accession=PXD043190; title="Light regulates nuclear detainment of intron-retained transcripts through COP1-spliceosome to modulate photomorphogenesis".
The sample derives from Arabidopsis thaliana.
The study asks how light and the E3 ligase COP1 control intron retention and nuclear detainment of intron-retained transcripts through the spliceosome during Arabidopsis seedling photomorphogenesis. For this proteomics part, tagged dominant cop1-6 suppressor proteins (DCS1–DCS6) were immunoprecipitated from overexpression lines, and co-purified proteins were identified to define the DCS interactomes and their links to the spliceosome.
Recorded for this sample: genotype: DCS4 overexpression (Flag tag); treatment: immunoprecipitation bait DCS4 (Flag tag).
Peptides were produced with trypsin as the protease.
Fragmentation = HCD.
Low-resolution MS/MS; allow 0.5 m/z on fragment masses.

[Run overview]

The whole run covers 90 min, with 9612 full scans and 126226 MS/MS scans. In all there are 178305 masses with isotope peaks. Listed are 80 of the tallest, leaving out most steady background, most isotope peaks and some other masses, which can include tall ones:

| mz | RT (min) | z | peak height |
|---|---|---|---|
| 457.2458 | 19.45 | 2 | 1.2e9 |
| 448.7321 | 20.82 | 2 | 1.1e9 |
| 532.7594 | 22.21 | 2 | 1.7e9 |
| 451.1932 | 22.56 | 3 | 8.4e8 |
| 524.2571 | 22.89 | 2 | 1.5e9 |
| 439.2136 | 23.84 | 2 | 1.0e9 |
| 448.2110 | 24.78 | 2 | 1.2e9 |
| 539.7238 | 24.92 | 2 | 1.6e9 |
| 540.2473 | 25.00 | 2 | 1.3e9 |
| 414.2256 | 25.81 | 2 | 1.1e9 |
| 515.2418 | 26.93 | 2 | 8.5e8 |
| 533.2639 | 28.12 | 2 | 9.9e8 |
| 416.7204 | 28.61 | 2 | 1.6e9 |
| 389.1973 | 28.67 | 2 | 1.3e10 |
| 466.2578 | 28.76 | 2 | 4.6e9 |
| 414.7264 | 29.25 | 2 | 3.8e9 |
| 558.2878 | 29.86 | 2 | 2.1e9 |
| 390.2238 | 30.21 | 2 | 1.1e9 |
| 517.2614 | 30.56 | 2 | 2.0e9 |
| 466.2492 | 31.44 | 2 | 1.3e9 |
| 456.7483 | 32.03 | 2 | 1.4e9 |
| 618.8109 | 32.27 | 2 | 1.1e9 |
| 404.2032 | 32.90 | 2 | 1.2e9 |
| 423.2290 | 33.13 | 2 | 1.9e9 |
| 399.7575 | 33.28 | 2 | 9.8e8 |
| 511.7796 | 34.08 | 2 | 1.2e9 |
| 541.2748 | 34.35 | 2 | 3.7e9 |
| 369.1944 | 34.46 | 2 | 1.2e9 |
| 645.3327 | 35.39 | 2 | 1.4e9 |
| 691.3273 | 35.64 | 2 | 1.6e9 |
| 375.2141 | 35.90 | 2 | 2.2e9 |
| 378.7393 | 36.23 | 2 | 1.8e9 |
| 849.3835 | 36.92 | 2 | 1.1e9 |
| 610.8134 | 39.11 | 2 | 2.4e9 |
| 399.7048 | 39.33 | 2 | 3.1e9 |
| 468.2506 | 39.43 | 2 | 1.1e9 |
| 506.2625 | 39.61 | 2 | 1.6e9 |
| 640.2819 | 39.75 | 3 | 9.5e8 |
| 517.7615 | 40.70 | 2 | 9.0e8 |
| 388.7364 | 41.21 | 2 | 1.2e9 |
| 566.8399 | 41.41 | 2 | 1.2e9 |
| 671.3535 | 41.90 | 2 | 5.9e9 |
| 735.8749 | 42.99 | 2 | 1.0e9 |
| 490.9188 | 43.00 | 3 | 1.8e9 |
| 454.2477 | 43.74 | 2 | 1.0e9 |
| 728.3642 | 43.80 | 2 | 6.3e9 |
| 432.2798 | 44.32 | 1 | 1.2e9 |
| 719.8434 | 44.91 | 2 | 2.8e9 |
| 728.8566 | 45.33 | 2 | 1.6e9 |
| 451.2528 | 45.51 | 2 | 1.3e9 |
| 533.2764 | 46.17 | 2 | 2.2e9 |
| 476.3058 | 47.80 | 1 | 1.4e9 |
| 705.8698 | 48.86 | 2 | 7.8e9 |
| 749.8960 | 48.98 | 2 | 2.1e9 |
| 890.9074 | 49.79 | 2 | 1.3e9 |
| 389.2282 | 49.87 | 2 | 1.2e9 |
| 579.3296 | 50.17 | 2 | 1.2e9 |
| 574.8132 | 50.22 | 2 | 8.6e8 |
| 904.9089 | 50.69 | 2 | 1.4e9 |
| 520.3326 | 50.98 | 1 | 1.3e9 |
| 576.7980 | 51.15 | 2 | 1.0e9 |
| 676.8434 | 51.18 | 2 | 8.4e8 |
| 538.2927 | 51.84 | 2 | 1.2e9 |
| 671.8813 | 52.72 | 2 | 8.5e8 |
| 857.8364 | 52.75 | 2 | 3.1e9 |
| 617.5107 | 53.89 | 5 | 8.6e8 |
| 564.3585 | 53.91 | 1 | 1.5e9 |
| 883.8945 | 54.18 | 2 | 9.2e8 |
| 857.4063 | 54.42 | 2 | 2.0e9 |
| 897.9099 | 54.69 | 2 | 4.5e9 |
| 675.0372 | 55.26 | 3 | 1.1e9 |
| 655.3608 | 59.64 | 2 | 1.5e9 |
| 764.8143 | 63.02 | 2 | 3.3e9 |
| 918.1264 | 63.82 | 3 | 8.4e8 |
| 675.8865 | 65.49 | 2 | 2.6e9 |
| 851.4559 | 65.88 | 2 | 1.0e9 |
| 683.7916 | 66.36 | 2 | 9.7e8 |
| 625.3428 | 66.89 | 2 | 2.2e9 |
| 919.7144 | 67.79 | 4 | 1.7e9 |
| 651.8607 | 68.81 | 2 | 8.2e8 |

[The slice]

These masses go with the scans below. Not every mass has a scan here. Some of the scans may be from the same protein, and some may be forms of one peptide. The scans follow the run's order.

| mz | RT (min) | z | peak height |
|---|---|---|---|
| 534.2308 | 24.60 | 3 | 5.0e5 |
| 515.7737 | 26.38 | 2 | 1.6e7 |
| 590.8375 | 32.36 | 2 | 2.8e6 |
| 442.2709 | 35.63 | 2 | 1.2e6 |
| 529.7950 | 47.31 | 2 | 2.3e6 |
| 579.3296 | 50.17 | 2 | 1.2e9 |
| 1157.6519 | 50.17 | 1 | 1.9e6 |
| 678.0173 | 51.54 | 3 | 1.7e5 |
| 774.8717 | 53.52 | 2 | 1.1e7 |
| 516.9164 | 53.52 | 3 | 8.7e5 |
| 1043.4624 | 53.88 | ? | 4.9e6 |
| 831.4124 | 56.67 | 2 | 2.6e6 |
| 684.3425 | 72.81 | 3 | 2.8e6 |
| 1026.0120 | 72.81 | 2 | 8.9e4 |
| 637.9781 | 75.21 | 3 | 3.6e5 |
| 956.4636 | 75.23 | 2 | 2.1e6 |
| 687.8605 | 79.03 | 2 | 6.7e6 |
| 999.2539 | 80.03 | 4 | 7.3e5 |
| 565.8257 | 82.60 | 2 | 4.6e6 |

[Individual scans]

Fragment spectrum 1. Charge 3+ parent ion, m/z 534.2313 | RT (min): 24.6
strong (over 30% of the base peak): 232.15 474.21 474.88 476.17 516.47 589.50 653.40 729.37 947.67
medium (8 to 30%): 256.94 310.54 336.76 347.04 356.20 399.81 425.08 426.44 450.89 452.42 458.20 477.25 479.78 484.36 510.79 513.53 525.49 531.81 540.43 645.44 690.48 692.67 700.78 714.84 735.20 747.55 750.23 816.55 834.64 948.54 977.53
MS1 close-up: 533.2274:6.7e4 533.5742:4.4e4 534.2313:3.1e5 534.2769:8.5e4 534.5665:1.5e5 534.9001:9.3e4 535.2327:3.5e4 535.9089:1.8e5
Possible identities:
1) GDHDVENSGTIEDGR 99%
From: F-box protein At3g54460 (At3g54460, Q9M1I1)
Peak identities: y2 at 232.15 | y3 at 347.04 | b4 at 425.08 | y9^2 at 474.88 | y4 at 476.17 | y4 13C at 477.25 | y5 at 589.50 | b6 at 653.40 | y6 at 690.48 | y13^2 at 714.84 | y7 at 747.55 | y8 at 834.64

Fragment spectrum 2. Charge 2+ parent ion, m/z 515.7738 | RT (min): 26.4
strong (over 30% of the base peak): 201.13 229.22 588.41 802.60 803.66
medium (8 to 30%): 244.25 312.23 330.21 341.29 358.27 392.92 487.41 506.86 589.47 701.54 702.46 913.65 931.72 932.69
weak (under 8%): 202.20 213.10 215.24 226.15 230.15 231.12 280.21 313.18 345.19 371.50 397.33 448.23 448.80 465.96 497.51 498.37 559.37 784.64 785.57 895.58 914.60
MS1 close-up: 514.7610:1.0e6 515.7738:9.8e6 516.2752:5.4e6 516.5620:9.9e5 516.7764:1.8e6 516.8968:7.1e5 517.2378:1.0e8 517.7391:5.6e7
Possible identities:
1) VETLTENPK 99%
From: Elongation factor Tu, chloroplastic (TUFA, P17745)
Peak identities: a2 at 201.13 | y2-H2O at 226.15 | b2 at 229.22 | y2 at 244.25 | b3-H2O at 312.23 | b3 at 330.21 | y3-NH3 at 341.29 | y3 at 358.27 | y7-H2O^2 at 392.92 | y4 at 487.41 | prec-H2O^2 at 506.86 | y5 at 588.41 | y5 13C at 589.47 | y6 at 701.54 | y6 13C at 702.46 | y7-H2O at 784.64 | y7 at 802.60 | y7 13C at 803.66 | y8-H2O at 913.65 | y8 at 931.72 | y8 13C at 932.69

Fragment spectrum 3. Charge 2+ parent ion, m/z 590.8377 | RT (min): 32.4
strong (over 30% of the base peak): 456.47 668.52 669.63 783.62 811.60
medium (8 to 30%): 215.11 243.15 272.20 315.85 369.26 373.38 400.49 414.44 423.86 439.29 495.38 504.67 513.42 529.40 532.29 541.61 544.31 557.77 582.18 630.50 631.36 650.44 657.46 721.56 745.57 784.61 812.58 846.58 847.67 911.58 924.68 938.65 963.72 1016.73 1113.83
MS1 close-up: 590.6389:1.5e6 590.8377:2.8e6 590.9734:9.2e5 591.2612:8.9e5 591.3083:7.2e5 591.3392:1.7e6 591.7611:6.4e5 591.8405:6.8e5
Possible identities:
1) VGLKDPDRPIA 99%
From: Chaperone protein ClpD, chloroplastic (CLPD, P42762)
Peak identities: y4 at 456.47 | b5-H2O at 495.38 | b5 at 513.42 | y10^2 at 541.61 | prec-H2O^2 at 582.18 | y6-H2O at 650.44 | y6 at 668.52 | y6 13C at 669.63 | y7 at 783.62 | y7 13C at 784.61 | y8 at 911.58

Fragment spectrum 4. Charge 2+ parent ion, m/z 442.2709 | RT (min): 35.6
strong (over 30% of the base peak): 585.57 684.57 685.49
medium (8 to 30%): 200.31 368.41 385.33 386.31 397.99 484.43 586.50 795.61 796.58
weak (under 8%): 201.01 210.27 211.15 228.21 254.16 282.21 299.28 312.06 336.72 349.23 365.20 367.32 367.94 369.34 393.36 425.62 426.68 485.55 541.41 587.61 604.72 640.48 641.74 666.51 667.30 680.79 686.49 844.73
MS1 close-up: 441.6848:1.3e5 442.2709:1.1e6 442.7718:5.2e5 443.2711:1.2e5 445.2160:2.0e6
Possible identities:
1) AQVTVPIR 99%
From: Protein TIC 22-like, chloroplastic (TIC22L, F4J469)
Peak identities: b2 at 200.31 | b3-NH3 at 282.21 | b3 at 299.28 | y3-H2O at 367.32 | y3-NH3 at 368.41 | y3-NH3 13C at 369.34 | y3 at 385.33 | y3 13C at 386.31 | y7-H2O^2 at 397.99 | y4 at 484.43 | y4 13C at 485.55 | y5 at 585.57 | y5 13C at 586.50 | y6-H2O at 666.51 | y6 at 684.57 | y6 13C at 685.49 | y7-NH3 at 795.61 | y7-NH3 13C at 796.58

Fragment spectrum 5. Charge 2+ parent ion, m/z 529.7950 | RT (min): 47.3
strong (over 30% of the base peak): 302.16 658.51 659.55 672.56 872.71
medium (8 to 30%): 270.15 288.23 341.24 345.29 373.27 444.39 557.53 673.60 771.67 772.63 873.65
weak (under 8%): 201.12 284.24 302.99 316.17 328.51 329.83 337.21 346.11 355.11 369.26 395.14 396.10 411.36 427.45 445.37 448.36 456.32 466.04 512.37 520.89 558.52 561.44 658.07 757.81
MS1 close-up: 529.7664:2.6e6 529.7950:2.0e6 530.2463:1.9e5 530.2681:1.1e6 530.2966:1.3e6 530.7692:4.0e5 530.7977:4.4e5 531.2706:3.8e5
Possible identities:
1) GETVDLVGLR 99%
From: Elongation factor Tu, chloroplastic (TUFA, P17745)
Peak identities: b3 at 288.23 | y3 at 345.29 | b4-H2O at 369.26 | y4-NH3 at 427.45 | y4 at 444.39 | y4 13C at 445.37 | prec-H2O^2 at 520.89 | y5 at 557.53 | y5 13C at 558.52 | y6 at 672.56 | y6 13C at 673.60 | y7 at 771.67 | y7 13C at 772.63 | y8 at 872.71 | y8 13C at 873.65

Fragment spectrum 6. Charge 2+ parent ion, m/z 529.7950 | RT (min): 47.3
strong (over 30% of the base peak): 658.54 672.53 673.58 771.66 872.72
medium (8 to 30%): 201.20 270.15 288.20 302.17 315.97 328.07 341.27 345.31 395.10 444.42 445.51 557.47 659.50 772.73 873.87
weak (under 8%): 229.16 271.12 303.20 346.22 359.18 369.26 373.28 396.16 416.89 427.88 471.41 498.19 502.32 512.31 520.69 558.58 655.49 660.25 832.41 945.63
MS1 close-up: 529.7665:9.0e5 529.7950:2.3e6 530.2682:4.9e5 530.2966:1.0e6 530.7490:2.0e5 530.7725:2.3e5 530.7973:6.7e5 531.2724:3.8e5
The same precursor as scan 5 and at about the same time. The peaks in common include scan 5's b3, y3, y4, y5, y6, y7 and y8.
Possible identities:
1) GETVDLVGLR 99%
From: Elongation factor Tu, chloroplastic (TUFA, P17745)
Peak identities: b3-H2O at 270.15 | b3 at 288.20 | y3 at 345.31 | b4-H2O at 369.26 | y8-H2O^2 at 427.88 | y4 at 444.42 | y4 13C at 445.51 | b5 at 502.32 | y5 at 557.47 | y5 13C at 558.58 | y6-NH3 at 655.49 | y6 at 672.53 | y6 13C at 673.58 | y7 at 771.66 | y7 13C at 772.73 | y8 at 872.72 | y8 13C at 873.87

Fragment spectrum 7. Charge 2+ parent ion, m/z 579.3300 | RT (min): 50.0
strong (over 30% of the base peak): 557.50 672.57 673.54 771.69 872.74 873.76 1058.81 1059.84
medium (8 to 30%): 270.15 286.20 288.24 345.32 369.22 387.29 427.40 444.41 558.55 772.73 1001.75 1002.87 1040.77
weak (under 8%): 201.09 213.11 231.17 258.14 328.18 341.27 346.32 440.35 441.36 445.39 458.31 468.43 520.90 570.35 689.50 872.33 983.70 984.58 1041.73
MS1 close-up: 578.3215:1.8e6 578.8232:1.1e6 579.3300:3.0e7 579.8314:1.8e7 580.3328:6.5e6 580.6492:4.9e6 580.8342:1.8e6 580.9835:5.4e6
Compared with scan 5, this peptide measures about 99.07 Da heavier. Shared peaks include that scan's y3, y4, y5, y6, y7 and y8. Moved by the same mass: scan 5's b3 to 387.29 (b4 here).
Possible identities:
1) VGETVDLVGLR 99%
From: Elongation factor Tu, chloroplastic (TUFA, P17745)
Peak identities: a3 at 258.14 | b3 at 286.20 | y2 at 288.24 | y3 at 345.32 | b4-H2O at 369.22 | b4 at 387.29 | y4-NH3 at 427.40 | y4 at 444.41 | y4 13C at 445.39 | a5 at 458.31 | b5-H2O at 468.43 | y10-H2O^2 at 520.90 | y5 at 557.50 | y5 13C at 558.55 | prec-H2O^2 at 570.35 | y6 at 672.57 | y6 13C at 673.54 | y7 at 771.69 | y7 13C at 772.73 | y8 at 872.74 | y8 13C at 873.76 | y9 at 1001.75 | y9 13C at 1002.87 | y10-H2O at 1040.77 | y10 at 1058.81 | y10 13C at 1059.84

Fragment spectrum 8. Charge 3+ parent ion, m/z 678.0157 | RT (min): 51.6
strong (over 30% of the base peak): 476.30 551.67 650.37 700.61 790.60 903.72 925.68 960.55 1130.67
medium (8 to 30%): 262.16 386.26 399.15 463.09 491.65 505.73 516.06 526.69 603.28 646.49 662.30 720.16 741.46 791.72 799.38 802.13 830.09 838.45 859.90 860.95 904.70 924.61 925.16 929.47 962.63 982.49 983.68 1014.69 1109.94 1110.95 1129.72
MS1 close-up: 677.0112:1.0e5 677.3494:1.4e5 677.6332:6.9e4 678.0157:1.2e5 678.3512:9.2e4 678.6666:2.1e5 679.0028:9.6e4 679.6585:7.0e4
Possible identities:
1) IAEDRDPQGFLGSGITIDK 99%
From: Chaperone protein ClpD, chloroplastic (CLPD, P42762)
Peak identities: y2 at 262.16 | y4 at 476.30 | y6 at 646.49 | b12^2 at 650.37 | b6 at 700.61 | y8 at 790.60 | y8 13C at 791.72 | y16^2 at 859.90 | y9 at 903.72 | y9 13C at 904.70 | y17^2 at 924.61 | b8 at 925.68 | b9 at 982.49 | b10 at 1129.72

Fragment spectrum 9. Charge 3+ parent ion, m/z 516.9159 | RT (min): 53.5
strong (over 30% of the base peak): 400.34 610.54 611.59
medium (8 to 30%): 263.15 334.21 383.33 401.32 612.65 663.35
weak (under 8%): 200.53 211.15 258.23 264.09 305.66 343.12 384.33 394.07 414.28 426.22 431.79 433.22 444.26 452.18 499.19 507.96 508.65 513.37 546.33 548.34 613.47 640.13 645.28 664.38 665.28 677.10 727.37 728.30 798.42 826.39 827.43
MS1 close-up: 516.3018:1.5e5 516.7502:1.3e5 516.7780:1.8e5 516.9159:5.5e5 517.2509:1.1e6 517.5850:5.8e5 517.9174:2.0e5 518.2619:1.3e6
Possible identities:
1) M(+15.99)DAVDDYIPIPQR 99%
From: Elongation factor Tu, chloroplastic (TUFA, P17745)
Peak identities: b2 at 263.15 | b3 at 334.21 | y3-NH3 at 383.33 | y3-NH3 13C at 384.33 | y3 at 400.34 | y3 13C at 401.32 | b4 at 433.22 | y4 at 513.37 | b5 at 548.34 | y5 at 610.54 | y5 13C at 611.59 | b6-H2O at 645.28 | b6 at 663.35 | b6 13C at 664.38 | b7 at 826.39

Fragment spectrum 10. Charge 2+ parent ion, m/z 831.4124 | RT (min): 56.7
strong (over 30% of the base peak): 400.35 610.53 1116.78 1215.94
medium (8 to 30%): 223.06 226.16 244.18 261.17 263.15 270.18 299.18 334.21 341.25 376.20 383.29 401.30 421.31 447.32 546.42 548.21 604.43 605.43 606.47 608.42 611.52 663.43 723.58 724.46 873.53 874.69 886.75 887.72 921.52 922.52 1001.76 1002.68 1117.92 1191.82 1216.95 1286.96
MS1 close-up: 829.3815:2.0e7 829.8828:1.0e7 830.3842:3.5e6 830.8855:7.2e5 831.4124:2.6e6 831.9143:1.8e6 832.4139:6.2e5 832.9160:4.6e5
Relative to scan 9, the neutral mass is about 113.08 Da heavier. Shared peaks include that scan's y3 and y5. Shifted by that mass: that scan's b2 to 376.20 (b3 here), b3 to 447.32 (b4 here), b4 to 546.42 (b5 here).
Possible identities:
1) LM(+15.99)DAVDDYIPIPQR 99%
From: Elongation factor Tu, chloroplastic (TUFA, P17745)
Peak identities: b2 at 261.17 | b3 at 376.20 | y3-NH3 at 383.29 | y3 at 400.35 | y3 13C at 401.30 | b4 at 447.32 | b5 at 546.42 | y10^2 at 608.42 | y5 at 610.53 | y5 13C at 611.52 | y6 at 723.58 | y6 13C at 724.46 | y7 at 886.75 | y7 13C at 887.72 | b8-H2O at 921.52 | y8 at 1001.76 | y8 13C at 1002.68 | y9 at 1116.78 | y9 13C at 1117.92 | y10 at 1215.94 | y10 13C at 1216.95 | y11 at 1286.96

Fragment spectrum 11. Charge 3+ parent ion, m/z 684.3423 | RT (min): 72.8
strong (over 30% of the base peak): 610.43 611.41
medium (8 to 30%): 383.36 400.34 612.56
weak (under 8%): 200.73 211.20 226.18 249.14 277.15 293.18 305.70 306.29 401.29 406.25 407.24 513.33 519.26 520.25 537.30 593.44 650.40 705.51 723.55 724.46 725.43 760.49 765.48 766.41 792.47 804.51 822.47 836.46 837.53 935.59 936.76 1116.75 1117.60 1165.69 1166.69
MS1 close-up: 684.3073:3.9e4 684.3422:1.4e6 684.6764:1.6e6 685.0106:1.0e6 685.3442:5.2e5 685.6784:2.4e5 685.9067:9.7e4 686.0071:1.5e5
Relative to scan 10, the neutral mass is about 389.19 Da heavier. The peaks in common include scan 10's y3, y5, y6 and y9. Shifted by that mass: scan 10's b2 to 650.40 (b5 here), b3 to 765.48 (b6 here), b4 to 836.46 (b7 here), b5 to 935.59 (b8 here).
Possible identities:
1) IYELMDAVDDYIPIPQR 99%
From: Elongation factor Tu, chloroplastic (TUFA, P17745)
Peak identities: y3^2 at 200.73 | b2 at 277.15 | b6^2 or y3-NH3 at 383.36 | y3 at 400.34 | y3 13C at 401.29 | b3 at 406.25 | b3 13C at 407.24 | y4 at 513.33 | b4 at 519.26 | y5 at 610.43 | y5 13C at 611.41 | b5 at 650.40 | y6-H2O at 705.51 | y6 at 723.55 | y6 13C at 724.46 | b6 at 765.48 | b6 13C at 766.41 | b7 at 836.46 | b7 13C at 837.53 | b8 at 935.59 | b8 13C at 936.76 | y9 at 1116.75 | y9 13C at 1117.60 | b10 at 1165.69

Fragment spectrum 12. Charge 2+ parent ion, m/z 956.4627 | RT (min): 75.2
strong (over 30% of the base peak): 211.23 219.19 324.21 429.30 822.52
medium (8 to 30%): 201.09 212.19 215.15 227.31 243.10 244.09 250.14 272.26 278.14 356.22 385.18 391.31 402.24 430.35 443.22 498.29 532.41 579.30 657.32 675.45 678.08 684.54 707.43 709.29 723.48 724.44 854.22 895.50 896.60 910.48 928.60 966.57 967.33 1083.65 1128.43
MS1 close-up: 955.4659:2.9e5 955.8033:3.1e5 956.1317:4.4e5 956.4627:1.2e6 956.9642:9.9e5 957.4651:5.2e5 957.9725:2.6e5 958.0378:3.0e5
Possible identities:
1) ELLSSYEFNGDDIPIIS 99%
From: Elongation factor Tu, chloroplastic (TUFA, P17745)
Peak identities: y2-H2O at 201.09 | a2 at 215.15 | y2 at 219.19 | b2 at 243.10 | b3 at 356.22 | y4 at 429.30 | y4 13C at 430.35 | b4 at 443.22 | y6 at 657.32 | b6-H2O at 675.45 | b7 at 822.52 | b9 at 1083.65

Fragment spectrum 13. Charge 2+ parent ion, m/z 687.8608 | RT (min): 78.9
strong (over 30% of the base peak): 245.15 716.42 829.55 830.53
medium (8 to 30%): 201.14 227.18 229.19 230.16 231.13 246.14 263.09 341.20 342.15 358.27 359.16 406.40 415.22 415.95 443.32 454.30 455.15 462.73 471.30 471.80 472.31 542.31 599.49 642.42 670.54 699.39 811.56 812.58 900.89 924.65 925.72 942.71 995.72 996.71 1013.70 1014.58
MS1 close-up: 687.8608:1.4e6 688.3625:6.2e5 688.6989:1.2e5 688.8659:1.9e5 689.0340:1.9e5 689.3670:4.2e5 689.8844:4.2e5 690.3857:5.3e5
Possible identities:
1) QTELPFLLAVED 99%
From: Elongation factor Tu, chloroplastic (TUFA, P17745)
Peak identities: y2-H2O at 245.15 | y2 at 263.09 | b3-H2O at 341.20 | b3-NH3 at 342.15 | y4-H2O at 415.22 | b4-H2O at 454.30 | b4 at 472.31 | b6-NH3 at 699.39 | b6 at 716.42 | b7-H2O at 811.56 | b7 at 829.55 | b7 13C at 830.53 | b8-H2O at 924.65 | b8 at 942.71 | b9-H2O at 995.72 | b9 at 1013.70 | b9 13C at 1014.58

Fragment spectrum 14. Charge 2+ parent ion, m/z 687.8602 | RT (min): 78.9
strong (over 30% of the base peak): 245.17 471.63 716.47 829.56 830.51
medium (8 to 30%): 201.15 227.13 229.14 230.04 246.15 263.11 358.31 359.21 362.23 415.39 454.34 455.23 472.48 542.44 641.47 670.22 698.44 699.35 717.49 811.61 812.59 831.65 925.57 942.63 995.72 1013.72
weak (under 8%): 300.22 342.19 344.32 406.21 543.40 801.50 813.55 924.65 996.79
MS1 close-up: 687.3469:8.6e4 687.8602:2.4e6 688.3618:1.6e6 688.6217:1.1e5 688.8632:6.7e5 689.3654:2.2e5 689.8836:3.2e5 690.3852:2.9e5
The same precursor as scan 13 and at about the same time. The peaks in common include that scan's b6, b7, b8, b9 and y2.
Possible identities:
1) QTELPFLLAVED 99%
From: Elongation factor Tu, chloroplastic (TUFA, P17745)
Peak identities: y2-H2O at 245.17 | y2 at 263.11 | b3-NH3 at 342.19 | y3-H2O at 344.32 | y3 at 362.23 | b4-H2O at 454.34 | b4-NH3 at 455.23 | y6-H2O at 641.47 | b6-H2O at 698.44 | b6-NH3 at 699.35 | b6 at 716.47 | b6 13C at 717.49 | a7 at 801.50 | b7-H2O at 811.61 | b7-NH3 at 812.59 | b7-NH3 13C at 813.55 | b7 at 829.56 | b7 13C at 830.51 | b8-H2O at 924.65 | b8-NH3 at 925.57 | b8 at 942.63 | b9-H2O at 995.72 | b9-H2O 13C at 996.79 | b9 at 1013.72

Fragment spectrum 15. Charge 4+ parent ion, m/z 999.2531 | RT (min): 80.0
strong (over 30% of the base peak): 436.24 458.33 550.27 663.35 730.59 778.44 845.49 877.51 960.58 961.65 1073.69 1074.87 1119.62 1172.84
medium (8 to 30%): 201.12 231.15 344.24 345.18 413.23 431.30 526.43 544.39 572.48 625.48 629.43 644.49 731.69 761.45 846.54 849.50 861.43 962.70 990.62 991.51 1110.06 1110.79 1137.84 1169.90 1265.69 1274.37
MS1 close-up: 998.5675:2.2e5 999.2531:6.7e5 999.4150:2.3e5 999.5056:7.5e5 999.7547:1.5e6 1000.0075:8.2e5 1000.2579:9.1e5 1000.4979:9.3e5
Possible identities:
1) TVTEIVEDPLSEAFLAGSFKPGDTAFVVLDDTGNPSVR 90%
From: Chaperone protein ClpD, chloroplastic (CLPD, P42762)
Peak identities: b2 at 201.12 | y3-NH3 at 344.24 | b4-H2O at 413.23 | b4 at 431.30 | y4 at 458.33 | b5-H2O at 526.43 | b5 at 544.39 | y5 at 572.48 | b6-H2O at 625.48 | y6 at 629.43 | y7 at 730.59 | y7 13C at 731.69 | y8 at 845.49 | y8 13C at 846.54 | y9 at 960.58 | y9 13C at 961.65 | y10 at 1073.69 | y11 at 1172.84 | y36^3 at 1265.69

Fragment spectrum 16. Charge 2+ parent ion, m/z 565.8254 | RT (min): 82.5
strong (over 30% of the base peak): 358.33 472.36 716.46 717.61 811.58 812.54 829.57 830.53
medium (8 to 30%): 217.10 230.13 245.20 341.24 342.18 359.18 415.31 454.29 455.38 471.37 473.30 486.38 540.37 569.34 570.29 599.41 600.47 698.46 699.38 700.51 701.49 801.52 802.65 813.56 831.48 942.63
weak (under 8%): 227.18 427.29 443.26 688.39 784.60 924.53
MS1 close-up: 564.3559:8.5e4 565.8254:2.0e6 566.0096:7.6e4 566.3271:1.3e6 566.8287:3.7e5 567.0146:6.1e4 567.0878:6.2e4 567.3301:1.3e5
Against scan 14, the neutral mass is about 244.07 Da lighter. Recurring here: that scan's b6, b7 and b8.
Possible identities:
1) QTELPFLLAV 99%
From: Elongation factor Tu, chloroplastic (TUFA, P17745)
Peak identities: b2 at 230.13 | b3-H2O at 341.24 | b3 at 359.18 | y4 at 415.31 | b4-H2O at 454.29 | b4 at 472.36 | b4 13C at 473.30 | b5 at 569.34 | b5 13C at 570.29 | a6 at 688.39 | b6-H2O at 698.46 | b6-NH3 at 699.38 | b6-NH3 13C at 700.51 | b6 at 716.46 | b6 13C at 717.61 | a7 at 801.52 | b7-H2O at 811.58 | b7 at 829.57 | b7 13C at 830.53 | b8-H2O at 924.53 | b8 at 942.63

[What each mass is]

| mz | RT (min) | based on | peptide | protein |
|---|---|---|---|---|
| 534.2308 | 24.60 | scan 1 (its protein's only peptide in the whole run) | GDHDVENSGTIEDGR | At3g54460 (rests on one peptide) |
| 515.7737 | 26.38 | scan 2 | VETLTENPK | TUFA |
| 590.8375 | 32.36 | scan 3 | VGLKDPDRPIA | CLPD |
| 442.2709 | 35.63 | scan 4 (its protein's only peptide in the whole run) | AQVTVPIR | TIC22L (rests on one peptide) |
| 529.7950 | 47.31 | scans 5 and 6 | GETVDLVGLR | TUFA |
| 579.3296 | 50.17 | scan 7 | VGETVDLVGLR | TUFA |
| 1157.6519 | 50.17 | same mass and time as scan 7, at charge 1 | VGETVDLVGLR | TUFA |
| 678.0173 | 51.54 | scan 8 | IAEDRDPQGFLGSGITIDK | CLPD |
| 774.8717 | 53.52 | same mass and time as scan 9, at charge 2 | M(+15.99)DAVDDYIPIPQR | TUFA |
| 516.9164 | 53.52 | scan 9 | M(+15.99)DAVDDYIPIPQR | TUFA |
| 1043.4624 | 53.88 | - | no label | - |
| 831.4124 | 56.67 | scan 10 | LM(+15.99)DAVDDYIPIPQR | TUFA |
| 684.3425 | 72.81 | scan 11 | IYELMDAVDDYIPIPQR | TUFA |
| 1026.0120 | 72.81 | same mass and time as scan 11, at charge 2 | IYELMDAVDDYIPIPQR | TUFA |
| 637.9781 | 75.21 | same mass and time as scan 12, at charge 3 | ELLSSYEFNGDDIPIIS | TUFA |
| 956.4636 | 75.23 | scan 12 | ELLSSYEFNGDDIPIIS | TUFA |
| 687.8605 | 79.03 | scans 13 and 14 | QTELPFLLAVED | TUFA |
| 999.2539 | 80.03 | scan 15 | TVTEIVEDPLSEAFLAGSFKPGDTAFVVLDDTGNPSVR | CLPD |
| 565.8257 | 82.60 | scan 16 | QTELPFLLAV | TUFA |

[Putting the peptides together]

- Scans 2, 5, 6, 7, 9, 10, 11, 12, 13, 14 and 16: 9 peptides of Elongation factor Tu, chloroplastic (TUFA, P17745). These scans cover residues 223-239, 246-254, 266-294 and 316-326 of its 476 residues.
- Scans 3, 8 and 15: 3 peptides of Chaperone protein ClpD, chloroplastic (CLPD, P42762). These scans cover residues 116-134, 648-658 and 891-928 of its 945 residues.